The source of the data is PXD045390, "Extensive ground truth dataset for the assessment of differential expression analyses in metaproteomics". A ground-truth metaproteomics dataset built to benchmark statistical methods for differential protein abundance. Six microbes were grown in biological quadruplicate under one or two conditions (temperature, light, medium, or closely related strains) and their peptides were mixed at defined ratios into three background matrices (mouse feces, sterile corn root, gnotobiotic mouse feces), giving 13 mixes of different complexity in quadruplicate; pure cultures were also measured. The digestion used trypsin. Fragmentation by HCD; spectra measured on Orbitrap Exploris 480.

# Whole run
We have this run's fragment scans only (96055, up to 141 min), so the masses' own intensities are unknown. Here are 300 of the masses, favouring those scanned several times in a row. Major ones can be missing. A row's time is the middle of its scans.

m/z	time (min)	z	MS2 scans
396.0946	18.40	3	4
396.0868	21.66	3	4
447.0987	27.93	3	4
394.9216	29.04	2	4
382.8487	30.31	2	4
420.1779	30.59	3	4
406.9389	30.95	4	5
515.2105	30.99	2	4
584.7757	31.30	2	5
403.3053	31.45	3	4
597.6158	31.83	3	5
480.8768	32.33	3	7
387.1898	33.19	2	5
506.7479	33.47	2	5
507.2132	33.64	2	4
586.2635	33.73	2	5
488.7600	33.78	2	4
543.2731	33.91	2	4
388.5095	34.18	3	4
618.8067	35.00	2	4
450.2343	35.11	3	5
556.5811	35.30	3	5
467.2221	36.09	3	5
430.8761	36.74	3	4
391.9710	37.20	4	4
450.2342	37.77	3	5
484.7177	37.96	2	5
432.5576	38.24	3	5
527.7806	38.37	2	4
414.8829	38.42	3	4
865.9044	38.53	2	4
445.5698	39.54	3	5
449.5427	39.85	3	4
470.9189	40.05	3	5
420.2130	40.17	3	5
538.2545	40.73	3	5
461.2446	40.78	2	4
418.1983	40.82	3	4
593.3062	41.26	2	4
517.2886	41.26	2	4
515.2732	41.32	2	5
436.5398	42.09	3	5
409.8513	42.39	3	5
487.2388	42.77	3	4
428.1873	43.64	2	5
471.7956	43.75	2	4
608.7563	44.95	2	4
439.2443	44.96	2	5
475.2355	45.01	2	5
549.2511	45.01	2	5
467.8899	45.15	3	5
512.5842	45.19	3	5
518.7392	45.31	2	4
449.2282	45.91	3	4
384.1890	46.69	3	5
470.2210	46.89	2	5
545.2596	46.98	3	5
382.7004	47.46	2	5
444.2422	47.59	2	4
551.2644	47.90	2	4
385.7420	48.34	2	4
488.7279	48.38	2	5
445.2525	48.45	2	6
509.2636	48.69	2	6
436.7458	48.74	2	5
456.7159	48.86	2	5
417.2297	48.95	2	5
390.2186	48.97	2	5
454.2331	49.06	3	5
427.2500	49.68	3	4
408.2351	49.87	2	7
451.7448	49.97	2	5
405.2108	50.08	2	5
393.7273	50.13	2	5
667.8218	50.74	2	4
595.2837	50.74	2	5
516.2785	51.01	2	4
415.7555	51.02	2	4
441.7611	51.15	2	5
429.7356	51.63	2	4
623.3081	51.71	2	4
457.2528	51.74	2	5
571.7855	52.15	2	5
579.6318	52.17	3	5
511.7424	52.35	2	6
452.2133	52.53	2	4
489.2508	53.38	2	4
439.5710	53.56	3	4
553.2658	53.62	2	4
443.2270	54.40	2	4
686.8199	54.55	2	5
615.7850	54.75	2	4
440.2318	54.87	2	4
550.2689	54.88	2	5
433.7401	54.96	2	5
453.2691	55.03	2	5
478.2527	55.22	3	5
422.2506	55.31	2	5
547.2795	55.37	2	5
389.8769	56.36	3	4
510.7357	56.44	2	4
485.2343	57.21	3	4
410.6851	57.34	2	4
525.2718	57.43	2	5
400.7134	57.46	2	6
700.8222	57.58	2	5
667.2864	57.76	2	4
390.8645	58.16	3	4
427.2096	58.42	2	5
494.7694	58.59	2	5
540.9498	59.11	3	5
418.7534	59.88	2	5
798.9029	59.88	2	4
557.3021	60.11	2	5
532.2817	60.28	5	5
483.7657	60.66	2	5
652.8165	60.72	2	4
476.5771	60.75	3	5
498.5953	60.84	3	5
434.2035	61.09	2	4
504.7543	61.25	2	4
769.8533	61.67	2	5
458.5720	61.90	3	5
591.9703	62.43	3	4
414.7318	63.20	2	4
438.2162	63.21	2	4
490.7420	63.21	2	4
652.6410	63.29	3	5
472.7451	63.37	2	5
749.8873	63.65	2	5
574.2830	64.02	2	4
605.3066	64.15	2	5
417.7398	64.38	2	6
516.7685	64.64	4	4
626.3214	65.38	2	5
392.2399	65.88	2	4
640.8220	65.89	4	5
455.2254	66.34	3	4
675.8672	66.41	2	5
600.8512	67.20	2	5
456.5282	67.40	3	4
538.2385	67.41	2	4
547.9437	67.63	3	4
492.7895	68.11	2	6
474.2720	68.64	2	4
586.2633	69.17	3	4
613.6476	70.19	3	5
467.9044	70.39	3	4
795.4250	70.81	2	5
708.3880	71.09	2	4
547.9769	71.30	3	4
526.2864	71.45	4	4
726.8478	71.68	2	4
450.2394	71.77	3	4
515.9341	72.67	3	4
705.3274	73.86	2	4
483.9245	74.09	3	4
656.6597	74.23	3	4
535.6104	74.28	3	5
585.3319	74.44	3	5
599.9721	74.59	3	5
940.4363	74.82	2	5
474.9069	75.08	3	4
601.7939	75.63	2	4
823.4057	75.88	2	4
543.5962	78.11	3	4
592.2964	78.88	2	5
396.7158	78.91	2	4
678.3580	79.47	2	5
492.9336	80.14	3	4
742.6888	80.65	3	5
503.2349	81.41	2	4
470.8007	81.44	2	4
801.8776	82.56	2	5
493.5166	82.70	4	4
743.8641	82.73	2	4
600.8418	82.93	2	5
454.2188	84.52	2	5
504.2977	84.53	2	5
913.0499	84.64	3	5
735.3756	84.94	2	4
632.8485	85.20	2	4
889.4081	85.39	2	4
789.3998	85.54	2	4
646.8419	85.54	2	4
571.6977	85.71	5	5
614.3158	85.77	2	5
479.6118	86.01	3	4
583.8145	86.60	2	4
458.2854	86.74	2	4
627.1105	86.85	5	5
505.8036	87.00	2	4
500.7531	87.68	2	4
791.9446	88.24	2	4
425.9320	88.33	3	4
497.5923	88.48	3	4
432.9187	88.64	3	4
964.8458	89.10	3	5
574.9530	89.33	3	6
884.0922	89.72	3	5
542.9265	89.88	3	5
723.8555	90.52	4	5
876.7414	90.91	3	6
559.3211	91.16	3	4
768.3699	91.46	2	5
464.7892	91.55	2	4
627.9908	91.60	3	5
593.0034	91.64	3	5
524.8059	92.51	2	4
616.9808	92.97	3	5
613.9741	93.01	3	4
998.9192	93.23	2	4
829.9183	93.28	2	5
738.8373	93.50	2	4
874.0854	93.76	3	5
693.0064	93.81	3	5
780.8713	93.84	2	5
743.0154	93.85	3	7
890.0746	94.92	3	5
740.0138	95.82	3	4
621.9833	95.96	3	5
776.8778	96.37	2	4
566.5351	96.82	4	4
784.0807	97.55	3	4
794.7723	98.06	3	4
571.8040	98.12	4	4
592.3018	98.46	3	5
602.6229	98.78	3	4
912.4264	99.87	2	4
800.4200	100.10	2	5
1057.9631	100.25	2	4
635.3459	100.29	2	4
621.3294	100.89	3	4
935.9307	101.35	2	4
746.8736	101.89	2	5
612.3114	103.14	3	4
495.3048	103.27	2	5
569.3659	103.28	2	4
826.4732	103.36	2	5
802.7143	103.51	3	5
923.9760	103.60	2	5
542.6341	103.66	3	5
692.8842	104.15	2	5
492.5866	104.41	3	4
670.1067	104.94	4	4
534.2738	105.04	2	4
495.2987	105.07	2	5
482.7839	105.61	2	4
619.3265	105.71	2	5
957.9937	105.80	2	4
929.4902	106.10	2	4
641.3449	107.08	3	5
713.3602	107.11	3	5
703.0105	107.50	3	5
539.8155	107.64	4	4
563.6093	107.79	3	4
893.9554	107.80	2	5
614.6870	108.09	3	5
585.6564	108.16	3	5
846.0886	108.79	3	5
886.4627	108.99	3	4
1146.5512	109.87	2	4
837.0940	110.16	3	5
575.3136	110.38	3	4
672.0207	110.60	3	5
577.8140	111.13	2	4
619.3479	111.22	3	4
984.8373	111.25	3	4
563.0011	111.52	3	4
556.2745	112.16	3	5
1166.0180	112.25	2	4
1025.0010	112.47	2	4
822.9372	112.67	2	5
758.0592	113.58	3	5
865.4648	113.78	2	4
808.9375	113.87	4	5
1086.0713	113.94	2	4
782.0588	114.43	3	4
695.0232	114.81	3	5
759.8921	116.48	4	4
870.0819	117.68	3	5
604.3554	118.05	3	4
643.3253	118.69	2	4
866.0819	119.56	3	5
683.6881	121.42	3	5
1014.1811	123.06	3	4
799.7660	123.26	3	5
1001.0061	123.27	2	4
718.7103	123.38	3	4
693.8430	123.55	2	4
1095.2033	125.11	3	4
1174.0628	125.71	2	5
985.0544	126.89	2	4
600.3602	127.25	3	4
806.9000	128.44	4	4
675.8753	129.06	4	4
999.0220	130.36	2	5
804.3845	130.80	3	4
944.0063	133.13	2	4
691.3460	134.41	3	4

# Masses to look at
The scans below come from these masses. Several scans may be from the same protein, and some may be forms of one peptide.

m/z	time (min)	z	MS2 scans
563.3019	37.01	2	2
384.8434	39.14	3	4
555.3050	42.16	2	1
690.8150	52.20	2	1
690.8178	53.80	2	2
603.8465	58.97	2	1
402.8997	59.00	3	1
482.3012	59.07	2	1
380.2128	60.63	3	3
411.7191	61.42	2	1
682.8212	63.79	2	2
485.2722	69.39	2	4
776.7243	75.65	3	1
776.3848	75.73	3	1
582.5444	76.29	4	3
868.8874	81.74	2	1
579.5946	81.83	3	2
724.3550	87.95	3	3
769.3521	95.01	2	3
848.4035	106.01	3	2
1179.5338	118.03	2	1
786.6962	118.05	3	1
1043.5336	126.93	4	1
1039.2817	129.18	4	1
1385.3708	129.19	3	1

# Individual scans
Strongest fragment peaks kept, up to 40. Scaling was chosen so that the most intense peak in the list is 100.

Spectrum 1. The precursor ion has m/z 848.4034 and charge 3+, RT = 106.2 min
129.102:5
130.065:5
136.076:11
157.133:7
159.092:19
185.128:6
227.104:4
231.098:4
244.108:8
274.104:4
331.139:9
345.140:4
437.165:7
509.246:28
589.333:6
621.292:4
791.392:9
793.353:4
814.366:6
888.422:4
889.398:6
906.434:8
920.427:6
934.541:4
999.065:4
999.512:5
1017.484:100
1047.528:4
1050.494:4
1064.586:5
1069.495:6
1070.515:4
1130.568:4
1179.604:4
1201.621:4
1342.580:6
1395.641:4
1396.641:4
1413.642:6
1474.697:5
Fragment matches: y6 589.333, y8 +SD 791.392, y9 +E 920.427, y10 +P 1017.484, y10^2 509.246, y11 +I 1130.568, y12 +A 1201.621, y15 +GTD 1474.697, y20^2 1050.494, b2 +WG 244.108, b3 +S 331.139, b7 793.353, b8 +L 906.434, b9 +Y 1069.495, b12 +GTD 1342.580, b13 +A 1413.642, y1-H2O 129.102, b8-H2O 888.422, b13-H2O 1395.641, AL-CO internal 157.133, AL internal 185.128, PE internal 227.104, GTD internal 274.104, GTDA internal 345.140, YGTD internal 437.165, Y immonium 136.076, W immonium 159.092, b13-H2O isotope 1396.641
Leading candidate: WGSLYDALYGTDAIPESDGAEKGK
ID confidence: almost certain
Also possible: none
From: Malate synthase G (glcB, Q1MNB0, Rhizobium johnstonii)

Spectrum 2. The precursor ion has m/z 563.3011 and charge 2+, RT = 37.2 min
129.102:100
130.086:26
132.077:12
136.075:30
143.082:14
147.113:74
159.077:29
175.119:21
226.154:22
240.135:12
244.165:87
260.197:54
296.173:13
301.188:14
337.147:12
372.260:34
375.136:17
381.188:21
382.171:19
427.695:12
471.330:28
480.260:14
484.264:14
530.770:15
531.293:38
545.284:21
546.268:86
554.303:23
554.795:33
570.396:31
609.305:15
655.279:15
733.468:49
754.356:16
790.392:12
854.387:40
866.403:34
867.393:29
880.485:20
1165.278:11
Fragment matches: y1 +K 147.113, y2 +P 244.165, y3 +K 372.260, y4 +V 471.330, y5 +V 570.396, y6 +Y 733.468, y7 +M(ox) 880.485, y8^2 +S 484.264, b2 +TG 159.077, b6 655.279, b7 +V 754.356, y1-H2O 129.102, y1-NH3 130.086, y2-H2O 226.154, b4-H2O 375.136, prec-H2O^2 554.303, prec-NH3^2 554.795, Y immonium 136.075
Leading candidate: TGSM(ox)YVVKPK
ID confidence: almost certain
Also possible: none
From: Malate synthase G (glcB, Q1MNB0, Rhizobium johnstonii)

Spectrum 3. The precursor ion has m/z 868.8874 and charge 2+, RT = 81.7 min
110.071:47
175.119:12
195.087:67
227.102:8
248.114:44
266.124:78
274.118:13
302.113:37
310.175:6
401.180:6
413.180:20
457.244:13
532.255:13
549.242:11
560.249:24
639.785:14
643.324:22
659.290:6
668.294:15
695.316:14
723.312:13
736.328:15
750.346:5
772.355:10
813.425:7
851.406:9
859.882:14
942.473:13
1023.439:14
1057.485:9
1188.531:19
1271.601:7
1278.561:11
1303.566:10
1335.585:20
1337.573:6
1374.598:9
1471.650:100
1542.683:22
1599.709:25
Fragment matches: y1 +R 175.119, y6 813.425, y7 +E 942.473, y8 +D 1057.485, y9 +M 1188.531, y10 +D 1303.566, y11 +A 1374.598, y12 +P 1471.650, y12^2 736.328, y13 +A 1542.683, y14 +G 1599.709, b2 +HG 195.087, b3 +A 266.124, b6 +PAD 549.242, b3-H2O 248.114, prec-H2O^2 859.882, H immonium 110.071
Leading candidate: HGAPADMDEYQSFLR
ID confidence: almost certain
Also possible: none
From: Malate synthase G (glcB, Q1MNB0, Rhizobium johnstonii)
Likely also present: DWVGPGTGSEGEM(ox)LER, 2+, precursor 868.38. Ions: b2 302.113, b3 401.180, y6 750.346, y9 1023.439, y12 1278.561, y13 1335.585

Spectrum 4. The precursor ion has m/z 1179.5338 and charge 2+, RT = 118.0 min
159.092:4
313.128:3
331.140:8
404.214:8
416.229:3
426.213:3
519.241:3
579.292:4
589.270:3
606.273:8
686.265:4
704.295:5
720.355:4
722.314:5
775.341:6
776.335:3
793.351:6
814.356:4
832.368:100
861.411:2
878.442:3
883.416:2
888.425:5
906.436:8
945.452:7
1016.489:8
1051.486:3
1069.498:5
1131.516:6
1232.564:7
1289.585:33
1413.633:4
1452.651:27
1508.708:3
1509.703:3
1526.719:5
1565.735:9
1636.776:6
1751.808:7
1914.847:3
Against scan 1, the neutral mass is about 185.14 Da lighter. The peaks in common include that scan's b3, b7, b8, b9 and b13. Shifted by that mass: that scan's y10 to 832.368 (y8 here), y11 to 945.452 (y9 here), y12 to 1016.489 (y10 here), y15 to 1289.585 (y13 here).
Fragment matches: y4 404.214, y5 +D 519.241, y6 +S 606.273, y8 +PE 832.368, y9 +I 945.452, y10 +A 1016.489, y11 +D 1131.516, y12 +T 1232.564, y13 +G 1289.585, y14 +Y 1452.651, y15 +L 1565.735, y16 +A 1636.776, y17 +D 1751.808, y18 +Y 1914.847, b3 +WGS 331.140, b6 +LYD 722.314, b7 +A 793.351, b8 +L 906.436, b9 +Y 1069.498, b13 1413.633, b14 +I 1526.719, y8-H2O 814.356, b3-H2O 313.128, b4-H2O 426.213, b7-H2O 775.341, b8-H2O 888.425, b9-H2O 1051.486, b14-H2O 1508.708, a8 878.442, W immonium 159.092, b14-H2O isotope 1509.703
Leading candidate: WGSLYDALYGTDAIPESDGAEK
ID confidence: highly likely
Also possible: none
From: Malate synthase G (glcB, Q1MNB0, Rhizobium johnstonii)

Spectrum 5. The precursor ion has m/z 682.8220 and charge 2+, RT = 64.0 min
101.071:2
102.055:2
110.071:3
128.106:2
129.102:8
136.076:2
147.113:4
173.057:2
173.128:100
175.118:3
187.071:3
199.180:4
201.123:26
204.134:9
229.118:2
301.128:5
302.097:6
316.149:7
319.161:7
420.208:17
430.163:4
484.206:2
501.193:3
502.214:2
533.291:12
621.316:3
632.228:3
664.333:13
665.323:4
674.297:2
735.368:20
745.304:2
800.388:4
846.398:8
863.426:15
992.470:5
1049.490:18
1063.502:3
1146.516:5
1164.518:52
Fragment matches: y1 +K 147.113, y2 +G 204.134, y3 +D 319.161, y4 +T 420.208, y5 +L 533.291, y6 +M 664.333, y7 +A 735.368, y8 +Q 863.426, y9 +E 992.470, y10 +G 1049.490, y11 +D 1164.518, b2 +SI 201.123, b3 +D 316.149, b5 +GE 502.214, y1-H2O 129.102, y8-NH3 846.398, y11-H2O 1146.516, b5-H2O 484.206, a2 173.128, DG internal 173.057, GE internal 187.071, ID internal 229.118, DGE internal 302.097, Q immonium 101.071, E immonium 102.055
Leading candidate: SIDGEQAMLTDGK
ID confidence: almost certain
Also possible: none
From: Malate synthase G (glcB, Q1MNB0, Rhizobium johnstonii)

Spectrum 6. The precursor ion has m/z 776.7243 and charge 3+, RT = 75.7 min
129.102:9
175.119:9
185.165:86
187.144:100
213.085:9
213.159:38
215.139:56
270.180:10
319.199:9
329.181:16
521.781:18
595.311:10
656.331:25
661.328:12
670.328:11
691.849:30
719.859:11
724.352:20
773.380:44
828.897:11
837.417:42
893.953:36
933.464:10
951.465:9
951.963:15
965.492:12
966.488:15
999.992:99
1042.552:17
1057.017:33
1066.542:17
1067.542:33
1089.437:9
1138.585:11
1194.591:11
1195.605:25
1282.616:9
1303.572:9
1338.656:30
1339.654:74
Fragment matches: y1 +R 175.119, y9 1042.552, y9^2 521.781, y12^2 +GPD 656.331, y13^2 +A 691.849, y14^2 +Y 773.380, y15^2 +Q 837.417, y16^2 +L 893.953, y17^2 +D 951.465, y18^2 +P 999.992, y19^2 +N 1057.017, b2 +TL 215.139, b3 +N 329.181, y15-NH3^2 828.897, a2 187.144, PD internal 213.085, y17^2 isotope 951.963
Leading candidate: TLNPDLQYAGPDGAAFEVHRR picked at isotope +1
ID confidence: almost certain
Also possible: none
From: Malate synthase G (glcB, Q1MNB0, Rhizobium johnstonii)

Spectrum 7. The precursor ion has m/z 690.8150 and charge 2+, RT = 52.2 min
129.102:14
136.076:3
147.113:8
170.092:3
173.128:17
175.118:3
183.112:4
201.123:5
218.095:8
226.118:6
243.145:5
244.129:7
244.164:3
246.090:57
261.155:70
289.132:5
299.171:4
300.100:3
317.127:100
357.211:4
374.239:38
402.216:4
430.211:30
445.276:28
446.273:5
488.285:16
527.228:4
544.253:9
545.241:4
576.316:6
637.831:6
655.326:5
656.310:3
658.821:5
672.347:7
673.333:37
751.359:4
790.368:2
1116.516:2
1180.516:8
Against scan 5, this peptide measures about 15.99 Da heavier. Recurring here: scan 5's b2 and y1. Shifted by that mass: scan 5's y7 to 751.359, y11 to 1180.516.
Fragment matches: y1 +K 147.113, y7 751.359, y11 1180.516, b2 +SI 201.123, y1-H2O 129.102, y11-CH4SO 1116.516, b2-H2O 183.112, a2 173.128, prec-CH4SO^2 658.821
Leading candidate: SIDGEQAM(ox)LTDGK
ID confidence: highly likely
Also possible: none
From: Malate synthase G (glcB, Q1MNB0, Rhizobium johnstonii)

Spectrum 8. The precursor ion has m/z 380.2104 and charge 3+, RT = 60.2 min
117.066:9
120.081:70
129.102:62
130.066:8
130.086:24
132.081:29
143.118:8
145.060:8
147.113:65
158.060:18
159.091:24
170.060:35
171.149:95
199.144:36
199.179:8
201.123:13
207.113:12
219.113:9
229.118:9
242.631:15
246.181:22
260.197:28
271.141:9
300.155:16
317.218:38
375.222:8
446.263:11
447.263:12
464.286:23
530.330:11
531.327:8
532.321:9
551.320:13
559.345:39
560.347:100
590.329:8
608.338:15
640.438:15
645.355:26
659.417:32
Fragment matches: y1 +K 147.113, y2 +V 246.181, y3 +A 317.218, y4 +F 464.286, y5 +S 551.320, y6 +G 608.338, y1-H2O 129.102, y1-NH3 130.086, y4-NH3 447.263, y6-H2O 590.329, F immonium 120.081, W immonium 159.091
Leading candidate: WKDVGSFAVK picked at isotope +2
ID confidence: almost certain
Also possible: none
From: Malate synthase G (glcB, Q1MNB0, Rhizobium johnstonii)

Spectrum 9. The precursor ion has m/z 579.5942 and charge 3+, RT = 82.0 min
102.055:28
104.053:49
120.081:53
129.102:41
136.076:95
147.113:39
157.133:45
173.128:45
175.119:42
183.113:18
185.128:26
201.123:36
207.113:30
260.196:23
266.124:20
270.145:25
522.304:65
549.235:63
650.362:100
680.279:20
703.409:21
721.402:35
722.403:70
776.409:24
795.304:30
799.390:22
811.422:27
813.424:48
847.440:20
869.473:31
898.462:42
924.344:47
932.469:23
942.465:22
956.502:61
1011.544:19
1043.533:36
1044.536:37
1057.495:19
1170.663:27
The same neutral mass as scan 3, in a different charge state and at about the same time. Shared peaks include that scan's b3, b6, y1, y6, y7 and y8.
Fragment matches: y1 +R 175.119, y4 +SFL 522.304, y5 +Q 650.362, y6 +Y 813.424, y7 +E 942.465, y8 +D 1057.495, b3 +HGA 266.124, b6 +PAD 549.235, b7 +M 680.279, b8 +D 795.304, b9 +E 924.344, E immonium 102.055, M immonium 104.053, F immonium 120.081, Y immonium 136.076
Leading candidate: HGAPADMDEYQSFLR
ID confidence: almost certain
Also possible: none
From: Malate synthase G (glcB, Q1MNB0, Rhizobium johnstonii)

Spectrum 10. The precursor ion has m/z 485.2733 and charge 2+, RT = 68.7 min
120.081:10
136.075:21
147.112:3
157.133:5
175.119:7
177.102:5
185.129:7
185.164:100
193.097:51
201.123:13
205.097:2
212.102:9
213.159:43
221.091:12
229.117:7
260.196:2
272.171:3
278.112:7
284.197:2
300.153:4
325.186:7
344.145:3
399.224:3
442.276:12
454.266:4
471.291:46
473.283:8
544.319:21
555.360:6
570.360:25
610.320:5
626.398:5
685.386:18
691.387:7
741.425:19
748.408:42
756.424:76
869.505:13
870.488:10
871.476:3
Fragment matches: y1 +R 175.119, y2 +P 272.171, y4 +GL 442.276, y5 +L 555.360, y6 +A 626.398, y7 +D 741.425, b2 +VE 229.117, b3 +D 344.145, a2 201.123
Leading candidate: VEDALGLPR
ID confidence: highly likely
Also possible: none
From: Malate synthase G (glcB, Q1MNB0, Rhizobium johnstonii)
Likely also present: VLADVPNIK, 2+, precursor 484.79. Ions: y1 147.112, b2 213.159, y2 260.196, b3 284.197, b4 399.224, y4 471.291, y5 570.360, y6 685.386, y7 756.424, y8 869.505

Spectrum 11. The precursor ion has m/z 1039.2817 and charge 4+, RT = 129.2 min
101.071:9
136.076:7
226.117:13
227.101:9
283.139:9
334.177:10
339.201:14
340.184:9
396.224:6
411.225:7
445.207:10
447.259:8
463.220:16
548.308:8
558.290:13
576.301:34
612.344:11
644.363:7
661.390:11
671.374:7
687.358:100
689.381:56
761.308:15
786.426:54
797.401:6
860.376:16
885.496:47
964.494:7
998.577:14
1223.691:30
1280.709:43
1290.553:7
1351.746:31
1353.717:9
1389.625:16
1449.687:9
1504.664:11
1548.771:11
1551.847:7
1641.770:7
Fragment matches: y6 687.358, y8 +VV 885.496, y9 +L 998.577, y11 +PQ 1223.691, y11^2 612.344, y12 +G 1280.709, y13 +A 1351.746, y15 +SI 1551.847, y36^4 964.494, b4 463.220, b5 +L 576.301, b6 +L 689.381, b7 +P 786.426, b13 1449.687, b14 +V 1548.771, b4-H2O 445.207, b5-H2O 558.290, b6-H2O 671.374, a5 548.308, a6 661.390, PQ internal 226.117, PE internal 227.101, GPQ internal 283.139, IGY internal 334.177, PQL internal 339.201, LPE internal 340.184, GPQL internal 396.224, PEIA internal 411.225, IGYL internal 447.259, Q immonium 101.071, Y immonium 136.076
Leading candidate: EIGYLLPEGSDFQVSTQNVDPEIASIAGPQLVVPVMNAR
ID confidence: highly likely
Also possible: none
From: Malate synthase G (glcB, Q1MNB0, Rhizobium johnstonii)

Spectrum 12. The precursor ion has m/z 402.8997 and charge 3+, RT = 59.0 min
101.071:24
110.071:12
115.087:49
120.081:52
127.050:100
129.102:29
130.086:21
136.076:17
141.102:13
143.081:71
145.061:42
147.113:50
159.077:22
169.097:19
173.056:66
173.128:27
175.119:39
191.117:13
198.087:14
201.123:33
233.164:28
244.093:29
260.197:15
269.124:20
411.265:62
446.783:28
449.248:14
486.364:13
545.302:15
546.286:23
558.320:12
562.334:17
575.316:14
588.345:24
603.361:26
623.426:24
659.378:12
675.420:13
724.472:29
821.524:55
Fragment matches: y1 +K 147.113, y2 +L 260.197, y4 +IL 486.364, y5 +H 623.426, y6 +T 724.472, y7 +P 821.524, y7^2 411.265, y8^2 +A 446.783, b2 +GD 173.056, b3 +A 244.093, y1-H2O 129.102, y1-NH3 130.086, a2 145.061, PTHI internal 449.248, PTHIL internal 562.334, PTHILL internal 675.420, H immonium 110.071
Leading candidate: GDAAAPTHILLK
ID confidence: about even
Also possible: GDAAAPTHLLLK, about even
From: Malate synthase G (glcB, Q1MNB0, Rhizobium johnstonii)

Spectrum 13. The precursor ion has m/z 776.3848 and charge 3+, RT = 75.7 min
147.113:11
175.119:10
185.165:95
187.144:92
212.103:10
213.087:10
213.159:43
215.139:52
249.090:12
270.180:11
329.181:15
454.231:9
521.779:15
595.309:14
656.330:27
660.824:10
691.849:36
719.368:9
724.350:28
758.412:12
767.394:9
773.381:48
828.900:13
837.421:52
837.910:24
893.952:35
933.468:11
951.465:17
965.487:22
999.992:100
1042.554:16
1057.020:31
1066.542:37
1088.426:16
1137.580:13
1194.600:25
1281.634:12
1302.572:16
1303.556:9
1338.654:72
Fragment matches: y1 +R 175.119, y9 1042.554, y9^2 521.779, y12^2 +GPD 656.330, y13^2 +A 691.849, y14^2 +Y 773.381, y16^2 +LQ 893.952, y17^2 +D 951.465, y18^2 +P 999.992, y19^2 +N 1057.020, b2 +TL 215.139, b3 +N 329.181, y15-NH3^2 828.900, a2 187.144, NP internal 212.103, PD internal 213.087, PDLQ internal 454.231
Leading candidate: TLNPDLQYAGPDGAAFEVHRR
ID confidence: almost certain
Also possible: none
From: Malate synthase G (glcB, Q1MNB0, Rhizobium johnstonii)
Likely also present: LVGSGATQIEFETAK, 2+, precursor 775.91. Ions: y1 147.113, b2 213.159, b3 270.180, y5 595.309, y6 724.350, y8 965.487, y9 1066.542, y10 1137.580, y11 1194.600, y12 1281.634, y13 1338.654

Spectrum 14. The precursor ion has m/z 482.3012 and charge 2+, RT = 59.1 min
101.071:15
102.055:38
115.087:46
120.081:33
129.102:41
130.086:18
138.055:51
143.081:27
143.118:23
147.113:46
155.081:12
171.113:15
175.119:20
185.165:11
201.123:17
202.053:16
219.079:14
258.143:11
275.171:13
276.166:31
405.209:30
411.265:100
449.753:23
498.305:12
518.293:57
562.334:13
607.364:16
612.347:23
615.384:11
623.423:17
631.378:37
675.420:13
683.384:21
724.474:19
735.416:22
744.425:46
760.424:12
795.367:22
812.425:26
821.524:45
Fragment matches: y1 +K 147.113, y5 623.423, y6 +T 724.474, y7 +P 821.524, y7^2 411.265, b2 +AA 143.081, y1-H2O 129.102, y1-NH3 130.086, a2 115.087, PTHIL internal 562.334, PTHILL internal 675.420
Leading candidate: AAPTHILLK
ID confidence: more likely than not
Also possible: AAPTHLLLK, less likely
From: Malate synthase G (glcB, Q1MNB0, Rhizobium johnstonii)

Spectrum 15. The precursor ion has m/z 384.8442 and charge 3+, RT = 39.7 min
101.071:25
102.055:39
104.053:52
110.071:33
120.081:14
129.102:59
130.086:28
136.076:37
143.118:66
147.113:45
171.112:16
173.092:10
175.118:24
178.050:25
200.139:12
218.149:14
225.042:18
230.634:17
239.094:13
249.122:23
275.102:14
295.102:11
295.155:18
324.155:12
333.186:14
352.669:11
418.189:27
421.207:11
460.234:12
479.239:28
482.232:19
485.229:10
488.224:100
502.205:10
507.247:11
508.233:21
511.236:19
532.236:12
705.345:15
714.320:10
Fragment matches: y1 +R 175.118, y3^2 +ER 230.634, y4^2 +E 295.155, y5^2 +D 352.669, y8^2 +GIM(ox) 511.236, y8-CH4SO^2 479.239, E immonium 102.055, M immonium 104.053
Leading candidate: MGIM(ox)DEERR
ID confidence: about even
Also possible: M(ox)GIMDEERR, about even
From: Malate synthase G (glcB, Q1MNB0, Rhizobium johnstonii)

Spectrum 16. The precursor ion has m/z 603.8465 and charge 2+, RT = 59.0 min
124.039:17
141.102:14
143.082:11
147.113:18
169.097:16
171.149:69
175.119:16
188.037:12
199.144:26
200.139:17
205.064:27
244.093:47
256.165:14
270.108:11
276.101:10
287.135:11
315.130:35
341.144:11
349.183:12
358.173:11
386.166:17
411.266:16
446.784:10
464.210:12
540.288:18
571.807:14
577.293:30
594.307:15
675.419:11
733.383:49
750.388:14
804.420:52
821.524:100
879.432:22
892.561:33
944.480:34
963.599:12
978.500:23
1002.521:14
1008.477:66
Fragment matches: y1 +K 147.113, y7 821.524, y7^2 411.266, y8 +A 892.561, y8^2 446.784, y9 +A 963.599, b3 +GDA 244.093, b4 +A 315.130, b5 +A 386.166, a4 287.135, a5 358.173, PTHILL internal 675.419
Leading candidate: GDAAAPTHILLK
ID confidence: about even
Also possible: GDAAAPTHLLLK, about even
From: Malate synthase G (glcB, Q1MNB0, Rhizobium johnstonii)
Likely also present: VVGM(ox)AGVLDSSR, 2+, precursor 603.81. Ions: y1 175.119, b2 199.144, b3 256.165, y3 349.183, y4 464.210, y5 577.293, y7 733.383, y8 804.420, y10 1008.477

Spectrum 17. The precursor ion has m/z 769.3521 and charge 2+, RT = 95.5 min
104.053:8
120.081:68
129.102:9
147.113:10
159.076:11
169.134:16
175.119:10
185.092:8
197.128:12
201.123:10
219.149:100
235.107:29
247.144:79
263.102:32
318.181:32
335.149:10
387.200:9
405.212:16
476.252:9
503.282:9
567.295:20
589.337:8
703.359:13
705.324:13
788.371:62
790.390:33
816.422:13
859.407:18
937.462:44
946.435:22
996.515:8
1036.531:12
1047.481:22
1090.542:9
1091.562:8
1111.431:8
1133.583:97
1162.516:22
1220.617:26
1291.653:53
Fragment matches: y1 +R 175.119, y2 +C(cam) 335.149, y6 788.371, y7 +A 859.407, y8 +S 946.435, y9 +T 1047.481, y10 +D 1162.516, b2 +DF 263.102, a2 235.107, F immonium 120.081
Leading candidate: DFLDTSAPLQDC(cam)R
ID confidence: almost certain
Also possible: none
From: Malate synthase G (glcB, Q1MNB0, Rhizobium johnstonii)
Likely also present: FVASPVFSAEDQLK, 2+, precursor 769.40. Ions: y1 147.113, b2 247.144, b3 318.181, b4 405.212, y4 503.282, y6 703.359, y7 790.390, y8 937.462, y9 1036.531, y10 1133.583, y11 1220.617, y12 1291.653

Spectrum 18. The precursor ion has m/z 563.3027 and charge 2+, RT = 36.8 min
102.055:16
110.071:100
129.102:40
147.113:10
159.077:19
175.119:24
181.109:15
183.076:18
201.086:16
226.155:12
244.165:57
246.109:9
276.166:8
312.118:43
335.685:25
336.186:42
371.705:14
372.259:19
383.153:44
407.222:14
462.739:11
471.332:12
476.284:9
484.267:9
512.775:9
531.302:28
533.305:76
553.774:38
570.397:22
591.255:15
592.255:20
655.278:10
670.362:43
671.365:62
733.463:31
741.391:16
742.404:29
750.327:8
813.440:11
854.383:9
Same precursor as scan 2 and at about the same time. Shared peaks include scan 2's b6, y1, y2, y3, y4, y5, y6 and y8^2.
Fragment matches: y1 +K 147.113, y2 +P 244.165, y3 +K 372.259, y4 +V 471.332, y5 +V 570.397, y6 +Y 733.463, y8^2 +SM(ox) 484.267, y9^2 +G 512.775, b2 +TG 159.077, b3 +S 246.109, b6 +M(ox)YV 655.278, y1-H2O 129.102, y2-H2O 226.155, prec-CH4SO^2 531.302
Leading candidate: TGSM(ox)YVVKPK
ID confidence: almost certain
Also possible: none
From: Malate synthase G (glcB, Q1MNB0, Rhizobium johnstonii)

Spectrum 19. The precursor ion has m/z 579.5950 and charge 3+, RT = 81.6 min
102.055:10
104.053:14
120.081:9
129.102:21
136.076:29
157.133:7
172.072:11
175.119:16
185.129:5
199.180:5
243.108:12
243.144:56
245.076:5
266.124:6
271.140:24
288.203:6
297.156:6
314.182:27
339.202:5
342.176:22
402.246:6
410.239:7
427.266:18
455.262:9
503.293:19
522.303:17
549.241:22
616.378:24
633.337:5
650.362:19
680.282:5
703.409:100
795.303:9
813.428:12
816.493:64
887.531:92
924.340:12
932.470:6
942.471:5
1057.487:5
Same precursor as scan 9 and at about the same time. Shared peaks include that scan's b8, b9, y1, y4, y5, y6, y7 and y8.
Fragment matches: y1 +R 175.119, y2 +L 288.203, y4 +SF 522.303, y5 +Q 650.362, y6 +Y 813.428, y7 +E 942.471, y8 +D 1057.487, b3 +HGA 266.124, b6 +PAD 549.241, b7 +M 680.282, b8 +D 795.303, b9 +E 924.340, y5-NH3 633.337, GAPA internal 297.156, E immonium 102.055, M immonium 104.053, F immonium 120.081, Y immonium 136.076
Leading candidate: HGAPADMDEYQSFLR
ID confidence: almost certain
Also possible: none
From: Malate synthase G (glcB, Q1MNB0, Rhizobium johnstonii)
Likely also present: GGGVALSLTNIR, 2+, precursor 579.34. Ions: b3 172.072, b4 271.140, b5 342.176, y3 402.246, b6 455.262, y4 503.293, y5 616.378, y6 703.409, y7 816.493, y8 887.531

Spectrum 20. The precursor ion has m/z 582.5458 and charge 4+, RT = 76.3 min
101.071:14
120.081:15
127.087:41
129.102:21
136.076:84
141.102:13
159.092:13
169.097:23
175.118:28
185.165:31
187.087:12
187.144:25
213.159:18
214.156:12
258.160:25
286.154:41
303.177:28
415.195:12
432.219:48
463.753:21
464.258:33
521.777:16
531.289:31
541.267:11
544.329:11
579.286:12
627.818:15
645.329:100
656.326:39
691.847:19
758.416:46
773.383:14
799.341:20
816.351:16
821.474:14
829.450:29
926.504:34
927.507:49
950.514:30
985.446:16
The same neutral mass as scan 13, in a different charge state. Recurring here: that scan's y1, y9^2, y12^2, y13^2 and y14^2.
Fragment matches: y1 +R 175.118, y9^2 521.777, y10^2 +D 579.286, y11^2 +P 627.818, y12^2 +G 656.326, y13^2 +A 691.847, y14^2 +Y 773.383, b5 541.267, a2 187.144, Q immonium 101.071, F immonium 120.081, Y immonium 136.076
Leading candidate: TLNPDLQYAGPDGAAFEVHRR
ID confidence: highly likely
Also possible: none
From: Malate synthase G (glcB, Q1MNB0, Rhizobium johnstonii)
Likely also present: VWEEANSPALNVEQR, 3+, precursor 581.29. Ions: b2 286.154, y2 303.177, b3 415.195, y3 432.219, y4 531.289, y5 645.329, y6 758.416, b7 816.351, y7 829.450, y8 926.504

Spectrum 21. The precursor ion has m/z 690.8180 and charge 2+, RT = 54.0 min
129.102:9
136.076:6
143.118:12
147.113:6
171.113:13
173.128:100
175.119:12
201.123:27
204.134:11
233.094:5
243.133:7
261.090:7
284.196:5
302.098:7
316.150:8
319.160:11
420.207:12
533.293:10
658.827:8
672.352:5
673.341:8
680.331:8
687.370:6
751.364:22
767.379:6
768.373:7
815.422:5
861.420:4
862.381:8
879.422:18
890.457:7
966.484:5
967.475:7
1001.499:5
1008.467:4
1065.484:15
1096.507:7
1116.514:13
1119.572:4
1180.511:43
Same precursor as scan 7, but 2 min later. The peaks in common include that scan's b2, y1, y7 and y11.
Fragment matches: y1 +K 147.113, y2 +G 204.134, y3 +D 319.160, y4 +T 420.207, y5 +L 533.293, y6 +M(ox) 680.331, y7 +A 751.364, y8 +Q 879.422, y9 +E 1008.467, y10 +G 1065.484, y11 +D 1180.511, b2 +SI 201.123, b3 +D 316.150, y1-H2O 129.102, y7-CH4SO 687.370, y8-CH4SO 815.422, y11-CH4SO 1116.514, a2 173.128, DGE internal 302.098
Leading candidate: SIDGEQAM(ox)LTDGK
ID confidence: almost certain
Also possible: none
From: Malate synthase G (glcB, Q1MNB0, Rhizobium johnstonii)

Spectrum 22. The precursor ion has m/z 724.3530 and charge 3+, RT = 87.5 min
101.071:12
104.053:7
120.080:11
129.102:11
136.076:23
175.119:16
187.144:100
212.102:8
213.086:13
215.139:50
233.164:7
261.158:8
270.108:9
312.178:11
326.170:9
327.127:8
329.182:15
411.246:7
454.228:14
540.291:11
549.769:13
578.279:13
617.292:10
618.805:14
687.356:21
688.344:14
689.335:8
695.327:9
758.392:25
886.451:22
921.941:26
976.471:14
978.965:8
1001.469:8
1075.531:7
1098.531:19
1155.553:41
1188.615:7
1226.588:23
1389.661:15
Compared with scan 13, the neutral mass is about 156.10 Da lighter. Recurring here: that scan's b2, b3 and y1. Shifted by that mass, divided by the ion's charge: scan 13's y9 to 886.451 (y8 here), y12^2 to 578.279 (y11^2 here), y14^2 to 695.327 (y13^2 here), y18^2 to 921.941 (y17^2 here), y19^2 to 978.965 (y18^2 here).
Fragment matches: y1 +R 175.119, y2 +H 312.178, y3 +V 411.246, y4 +E 540.291, y5 +F 687.356, y6 +A 758.392, y8 +GA 886.451, y9 +D 1001.469, y10 +P 1098.531, y10^2 549.769, y11 +G 1155.553, y11^2 578.279, y12 +A 1226.588, y13 +Y 1389.661, y13^2 695.327, y17^2 921.941, y18^2 +N 978.965, b2 +TL 215.139, b3 +N 329.182, a2 187.144, NP internal 212.102, PD internal 213.086, GPD internal 270.108, PDL internal 326.170, NPD internal 327.127, PDLQ internal 454.228, PDLQY internal 617.292, Q immonium 101.071, F immonium 120.080, Y immonium 136.076
Leading candidate: TLNPDLQYAGPDGAAFEVHR
ID confidence: almost certain
Also possible: none
From: Malate synthase G (glcB, Q1MNB0, Rhizobium johnstonii)

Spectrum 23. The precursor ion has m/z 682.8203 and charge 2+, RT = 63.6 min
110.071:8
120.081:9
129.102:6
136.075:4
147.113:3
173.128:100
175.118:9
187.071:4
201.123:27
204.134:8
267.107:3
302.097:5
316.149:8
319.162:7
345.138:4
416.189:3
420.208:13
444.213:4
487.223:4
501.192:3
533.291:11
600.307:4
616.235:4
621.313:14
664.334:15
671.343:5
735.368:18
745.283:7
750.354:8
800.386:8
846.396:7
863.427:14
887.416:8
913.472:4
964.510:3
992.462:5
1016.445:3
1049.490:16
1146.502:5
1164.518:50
The same precursor as scan 5 and at about the same time. Shared peaks include that scan's y4, y5, y6, y7, y8, y9, y10 and y11.
Fragment matches: y1 +K 147.113, y2 +G 204.134, y3 +D 319.162, y4 +T 420.208, y5 +L 533.291, y6 +M 664.334, y7 +A 735.368, y8 +Q 863.427, y9 +E 992.462, y10 +G 1049.490, y11 +D 1164.518, b2 +SI 201.123, b3 +D 316.149, y1-H2O 129.102, y8-NH3 846.396, y11-H2O 1146.502, a2 173.128, GE internal 187.071, DGE internal 302.097
Leading candidate: SIDGEQAMLTDGK
ID confidence: almost certain
Also possible: none
From: Malate synthase G (glcB, Q1MNB0, Rhizobium johnstonii)
Likely also present: SDFEHEPYWR, 2+, precursor 683.29. Ions: y1 175.118, b5 616.235, y4 621.313, y5 750.354, y6 887.416

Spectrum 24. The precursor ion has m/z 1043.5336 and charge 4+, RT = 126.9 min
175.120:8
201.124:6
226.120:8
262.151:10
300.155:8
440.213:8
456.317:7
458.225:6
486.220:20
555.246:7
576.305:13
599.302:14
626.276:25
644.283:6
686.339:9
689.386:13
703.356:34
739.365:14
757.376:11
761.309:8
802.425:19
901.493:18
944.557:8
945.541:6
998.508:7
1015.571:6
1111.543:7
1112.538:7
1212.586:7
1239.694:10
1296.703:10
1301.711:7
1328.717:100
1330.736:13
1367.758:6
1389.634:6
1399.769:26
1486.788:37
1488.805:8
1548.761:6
Fragment matches: y1 +R 175.120, y6 703.356, y7 +V 802.425, y8 +V 901.493, y11 +PQL 1239.694, y12 +G 1296.703, y13 +A 1367.758, b3 +EIG 300.155, b5 +YL 576.305, b6 +L 689.386, b14 1548.761, AGP internal 226.120
Leading candidate: EIGYLLPEGSDFQVSTENVDPEIASIAGPQLVVPVM(ox)NAR
ID confidence: more likely than not
Also possible: EIGYLLPEGSDFQVSTQNVDPEIASIAGPQLVVPVM(ox)NAR picked at isotope +1, less likely
From: Malate synthase G (glcB, Q1MNB0, Rhizobium johnstonii) (or a close relative), if the peptide is right
Likely also present: DLADALSAPTDAGSLAQLLSR, 2+, precursor 1043.04. Ions: y2 262.151, b5 486.220, b6 599.302, b7 686.339, b8 757.376, y9 944.557, y13 1328.717, y15 1486.788

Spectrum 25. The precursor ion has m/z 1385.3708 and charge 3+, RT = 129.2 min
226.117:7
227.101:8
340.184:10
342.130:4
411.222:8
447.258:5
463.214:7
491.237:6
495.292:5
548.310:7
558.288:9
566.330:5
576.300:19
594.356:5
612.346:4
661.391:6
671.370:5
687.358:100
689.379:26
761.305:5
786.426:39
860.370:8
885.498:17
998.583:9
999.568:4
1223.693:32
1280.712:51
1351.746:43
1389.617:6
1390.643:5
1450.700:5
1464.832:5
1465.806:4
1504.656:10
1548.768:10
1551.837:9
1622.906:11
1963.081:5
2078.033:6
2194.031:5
Same neutral mass as scan 11, at another charge and at about the same time. The peaks in common include scan 11's y6, y8, y9, y11, y11^2, y12, y13 and y15.
Fragment matches: y4 491.237, y6 +PV 687.358, y8 +VV 885.498, y9 +L 998.583, y11 +PQ 1223.693, y11^2 612.346, y12 +G 1280.712, y13 +A 1351.746, y14 +I 1464.832, y15 +S 1551.837, y16 +A 1622.906, b4 463.214, b5 +L 576.300, b6 +L 689.379, b7 +P 786.426, b14 1548.768, b19 2078.033, b5-H2O 558.288, b6-H2O 671.370, a5 548.310, a6 661.391, PQ internal 226.117, PE internal 227.101, LPE internal 340.184, DPE internal 342.130, PEIA internal 411.222, IGYL internal 447.258
Leading candidate: EIGYLLPEGSDFQVSTQNVDPEIASIAGPQLVVPVMNAR
ID confidence: highly likely
Also possible: none
From: Malate synthase G (glcB, Q1MNB0, Rhizobium johnstonii)

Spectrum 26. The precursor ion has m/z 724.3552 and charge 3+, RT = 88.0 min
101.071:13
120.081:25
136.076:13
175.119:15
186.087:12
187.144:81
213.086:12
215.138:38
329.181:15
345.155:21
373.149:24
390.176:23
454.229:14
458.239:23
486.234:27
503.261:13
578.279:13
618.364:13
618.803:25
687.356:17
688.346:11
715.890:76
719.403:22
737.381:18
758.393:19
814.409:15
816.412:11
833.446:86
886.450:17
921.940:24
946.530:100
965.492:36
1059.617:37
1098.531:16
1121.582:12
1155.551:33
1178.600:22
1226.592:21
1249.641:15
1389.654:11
Same precursor as scan 22 and at about the same time. Recurring here: scan 22's y6, y8, y10, y11, y11^2, y12, y13 and y17^2.
Fragment matches: y1 +R 175.119, y5 687.356, y6 +A 758.393, y8 +GA 886.450, y10 +PD 1098.531, y11 +G 1155.551, y11^2 578.279, y12 +A 1226.592, y13 +Y 1389.654, y17^2 921.940, b2 +TL 215.138, b3 +N 329.181, a2 187.144, PDLQ internal 454.229, Q immonium 101.071, F immonium 120.081, Y immonium 136.076
Leading candidate: TLNPDLQYAGPDGAAFEVHR
ID confidence: almost certain
Also possible: none
From: Malate synthase G (glcB, Q1MNB0, Rhizobium johnstonii)
Likely also present: QGGFIINTTSIAAR, 2+, precursor 724.90. Ions: b2 186.087, b4 390.176, b5 503.261, y7 719.403, y8 833.446, y9 946.530, y10 1059.617

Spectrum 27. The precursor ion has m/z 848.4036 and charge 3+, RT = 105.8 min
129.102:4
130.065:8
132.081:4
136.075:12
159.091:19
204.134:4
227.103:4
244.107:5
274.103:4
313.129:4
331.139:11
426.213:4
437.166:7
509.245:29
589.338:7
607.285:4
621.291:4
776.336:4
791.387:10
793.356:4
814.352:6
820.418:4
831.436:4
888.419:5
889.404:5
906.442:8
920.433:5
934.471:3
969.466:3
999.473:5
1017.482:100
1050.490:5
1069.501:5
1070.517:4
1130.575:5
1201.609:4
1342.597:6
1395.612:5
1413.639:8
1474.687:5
The same precursor as scan 1 and at about the same time. Recurring here: scan 1's y8, y9, y10, y10^2, y11, y12, y15 and y20^2.
Fragment matches: y2 +GK 204.134, y6 589.338, y8 +SD 791.387, y9 +E 920.433, y10 +P 1017.482, y10^2 509.245, y11 +I 1130.575, y12 +A 1201.609, y15 +GTD 1474.687, y20^2 1050.490, b2 +WG 244.107, b3 +S 331.139, b5 +LY 607.285, b7 +DA 793.356, b8 +L 906.442, b9 +Y 1069.501, b12 +GTD 1342.597, b13 +A 1413.639, y1-H2O 129.102, y10-H2O 999.473, b3-H2O 313.129, b4-H2O 426.213, b8-H2O 888.419, b13-H2O 1395.612, PE internal 227.103, GTD internal 274.103, YGTD internal 437.166, Y immonium 136.075, W immonium 159.091
Leading candidate: WGSLYDALYGTDAIPESDGAEKGK
ID confidence: almost certain
Also possible: none
From: Malate synthase G (glcB, Q1MNB0, Rhizobium johnstonii)

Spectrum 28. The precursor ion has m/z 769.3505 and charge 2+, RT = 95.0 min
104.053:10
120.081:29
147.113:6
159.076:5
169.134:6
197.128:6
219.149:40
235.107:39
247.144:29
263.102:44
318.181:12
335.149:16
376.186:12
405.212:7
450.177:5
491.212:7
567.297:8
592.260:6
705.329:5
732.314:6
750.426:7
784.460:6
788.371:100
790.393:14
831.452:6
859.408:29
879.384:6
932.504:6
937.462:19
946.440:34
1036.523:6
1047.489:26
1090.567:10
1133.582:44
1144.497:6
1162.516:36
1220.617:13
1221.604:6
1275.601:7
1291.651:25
The same precursor as scan 17 and at about the same time. Shared peaks include scan 17's b2, y2, y6, y7, y8, y9 and y10.
Fragment matches: y2 +C(cam)R 335.149, y3 +D 450.177, y6 +PLQ 788.371, y7 +A 859.408, y8 +S 946.440, y9 +T 1047.489, y10 +D 1162.516, y11 +L 1275.601, b2 +DF 263.102, b3 +L 376.186, b4 +D 491.212, b5 +T 592.260, y10-H2O 1144.497, b7-H2O 732.314, a2 235.107, SA internal 159.076, F immonium 120.081
Leading candidate: DFLDTSAPLQDC(cam)R
ID confidence: almost certain
Also possible: none
From: Malate synthase G (glcB, Q1MNB0, Rhizobium johnstonii)
Likely also present: FVASPVFSAEDQLK, 2+, precursor 769.40. Ions: y1 147.113, b2 247.144, b3 318.181, b4 405.212, y7 790.393, y8 937.462, y10 1133.582, y11 1220.617, y12 1291.651

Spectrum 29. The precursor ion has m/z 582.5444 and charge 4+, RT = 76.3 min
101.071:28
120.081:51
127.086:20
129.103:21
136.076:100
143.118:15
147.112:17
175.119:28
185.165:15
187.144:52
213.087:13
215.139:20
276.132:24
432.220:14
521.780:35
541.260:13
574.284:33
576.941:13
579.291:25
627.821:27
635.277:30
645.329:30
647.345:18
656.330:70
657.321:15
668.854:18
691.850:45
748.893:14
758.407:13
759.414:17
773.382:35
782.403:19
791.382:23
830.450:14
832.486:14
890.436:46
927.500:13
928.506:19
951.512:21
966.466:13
The same precursor as scan 20 and at about the same time. Recurring here: scan 20's b5, y1, y9^2, y10^2, y11^2, y12^2, y13^2 and y14^2.
Fragment matches: y1 +R 175.119, y9^2 521.780, y10^2 +D 579.291, y11^2 +P 627.821, y12^2 +G 656.330, y13^2 +A 691.850, y14^2 +Y 773.382, b2 +TL 215.139, b5 +NPD 541.260, b7 +LQ 782.403, a2 187.144, PD internal 213.087, Q immonium 101.071, F immonium 120.081, Y immonium 136.076
Leading candidate: TLNPDLQYAGPDGAAFEVHRR
ID confidence: highly likely
Also possible: none
From: Malate synthase G (glcB, Q1MNB0, Rhizobium johnstonii)

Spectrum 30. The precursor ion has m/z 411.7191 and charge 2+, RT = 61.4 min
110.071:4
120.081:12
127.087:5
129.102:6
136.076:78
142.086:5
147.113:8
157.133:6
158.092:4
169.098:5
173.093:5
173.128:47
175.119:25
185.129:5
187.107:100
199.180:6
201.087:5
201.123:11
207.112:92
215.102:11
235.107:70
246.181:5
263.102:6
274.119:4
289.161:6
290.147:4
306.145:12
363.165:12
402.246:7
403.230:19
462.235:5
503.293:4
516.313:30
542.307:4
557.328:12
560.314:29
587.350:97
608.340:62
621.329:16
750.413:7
Fragment matches: y1 +K 147.113, y2 +V 246.181, y6 608.340, b2 +DV 215.102, y1-H2O 129.102, a2 187.107, SFA internal 306.145, GSFA internal 363.165, F immonium 120.081
Leading candidate: DVGSFAVK
ID confidence: highly likely
Also possible: none
From: Malate synthase G (glcB, Q1MNB0, Rhizobium johnstonii)

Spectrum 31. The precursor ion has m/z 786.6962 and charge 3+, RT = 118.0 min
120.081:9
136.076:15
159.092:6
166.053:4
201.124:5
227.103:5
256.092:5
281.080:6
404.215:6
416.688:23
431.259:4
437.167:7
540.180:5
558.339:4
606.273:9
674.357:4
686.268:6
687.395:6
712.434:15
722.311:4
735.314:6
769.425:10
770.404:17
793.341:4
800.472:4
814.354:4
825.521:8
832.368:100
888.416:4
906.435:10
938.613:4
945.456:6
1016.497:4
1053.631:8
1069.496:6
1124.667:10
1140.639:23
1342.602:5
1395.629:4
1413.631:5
The same neutral mass as scan 4, in a different charge state and at about the same time. Shared peaks include scan 4's b8, b9, b13, y4, y6, y8, y9 and y10.
Fragment matches: y4 404.215, y6 +SD 606.273, y7 +E 735.314, y8 +P 832.368, y8^2 416.688, y9 +I 945.456, y10 +A 1016.497, b6 722.311, b7 +A 793.341, b8 +L 906.435, b9 +Y 1069.496, b12 +GTD 1342.602, b13 +A 1413.631, y8-H2O 814.354, b8-H2O 888.416, b13-H2O 1395.629, SL internal 201.124, PE internal 227.103, YGTD internal 437.167, Y immonium 136.076, W immonium 159.092
Leading candidate: WGSLYDALYGTDAIPESDGAEK
ID confidence: highly likely
Also possible: none
From: Malate synthase G (glcB, Q1MNB0, Rhizobium johnstonii)
Likely also present: FGDGAADILPLAGLNK, 2+, precursor 786.43. Ions: y4 431.259, y7 712.434, y8 825.521, y10 1053.631, y11 1124.667

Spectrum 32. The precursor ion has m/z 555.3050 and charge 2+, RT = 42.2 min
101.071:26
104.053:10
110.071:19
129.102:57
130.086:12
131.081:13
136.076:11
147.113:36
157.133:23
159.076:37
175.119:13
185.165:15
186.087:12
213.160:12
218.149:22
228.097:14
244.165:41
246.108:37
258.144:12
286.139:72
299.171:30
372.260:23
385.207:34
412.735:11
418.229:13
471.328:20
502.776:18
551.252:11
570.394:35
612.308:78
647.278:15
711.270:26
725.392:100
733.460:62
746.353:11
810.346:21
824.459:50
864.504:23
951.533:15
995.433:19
Compared with scan 2, the neutral mass is about 15.99 Da lighter. Recurring here: scan 2's b2, y1, y2, y3, y4, y5 and y6. Shifted by that mass: scan 2's y7 to 864.504.
Fragment matches: y1 +K 147.113, y2 +P 244.165, y3 +K 372.260, y4 +V 471.328, y5 +V 570.394, y6 +Y 733.460, y7 +M 864.504, y8 +S 951.533, b2 +TG 159.076, b3 +S 246.108, y1-H2O 129.102, y1-NH3 130.086, b3-H2O 228.097, a2 131.081, M immonium 104.053, Y immonium 136.076
Leading candidate: TGSMYVVKPK
ID confidence: almost certain
Also possible: none
From: Malate synthase G (glcB, Q1MNB0, Rhizobium johnstonii)

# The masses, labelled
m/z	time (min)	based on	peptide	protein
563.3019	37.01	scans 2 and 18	TGSM(ox)YVVKPK	glcB
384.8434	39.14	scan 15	MGIM(ox)DEERR (site uncertain)	glcB
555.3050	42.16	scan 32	TGSMYVVKPK	glcB
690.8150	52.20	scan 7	SIDGEQAM(ox)LTDGK	glcB
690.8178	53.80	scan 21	SIDGEQAM(ox)LTDGK	glcB
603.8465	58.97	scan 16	GDAAAPTHILLK (I or L uncertain)	glcB
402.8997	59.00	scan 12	GDAAAPTHILLK (I or L uncertain)	glcB
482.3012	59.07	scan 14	AAPTHILLK (I or L uncertain)	glcB
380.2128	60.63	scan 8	WKDVGSFAVK picked at isotope +2	glcB
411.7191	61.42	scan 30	DVGSFAVK	glcB
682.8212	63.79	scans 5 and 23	SIDGEQAMLTDGK	glcB
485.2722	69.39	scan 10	VEDALGLPR	glcB
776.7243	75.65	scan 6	TLNPDLQYAGPDGAAFEVHRR picked at isotope +1	glcB
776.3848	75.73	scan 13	TLNPDLQYAGPDGAAFEVHRR	glcB
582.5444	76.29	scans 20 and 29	TLNPDLQYAGPDGAAFEVHRR	glcB
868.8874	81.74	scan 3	HGAPADMDEYQSFLR	glcB
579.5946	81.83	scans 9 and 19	HGAPADMDEYQSFLR	glcB
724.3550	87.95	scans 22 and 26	TLNPDLQYAGPDGAAFEVHR	glcB
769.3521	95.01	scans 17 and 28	DFLDTSAPLQDC(cam)R	glcB
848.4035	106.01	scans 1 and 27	WGSLYDALYGTDAIPESDGAEKGK	glcB
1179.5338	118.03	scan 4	WGSLYDALYGTDAIPESDGAEK	glcB
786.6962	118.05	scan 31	WGSLYDALYGTDAIPESDGAEK	glcB
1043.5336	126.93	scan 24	EIGYLLPEGSDFQVSTENVDPEIASIAGPQLVVPVM(ox)NAR (uncertain)	glcB (or a close relative), if the peptide is right
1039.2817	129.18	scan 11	EIGYLLPEGSDFQVSTQNVDPEIASIAGPQLVVPVMNAR	glcB
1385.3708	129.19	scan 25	EIGYLLPEGSDFQVSTQNVDPEIASIAGPQLVVPVMNAR	glcB

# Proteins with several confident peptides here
- Scans 1, 2, 3, 4, 5, 6, 7, 8, 9, 10, 11, 12, 13, 14, 15, 16, 17, 18, 19, 20, 21, 22, 23, 25, 26, 27, 28, 29, 30, 31 and 32: 15 peptides of Malate synthase G (glcB, Q1MNB0, Rhizobium johnstonii). These scans cover residues 70-123, 133-156, 172-194, 202-214, 221-232, 312-332, 386-395, 412-420 and 425-433 of its 723 residues. Scan 24 may belong here too.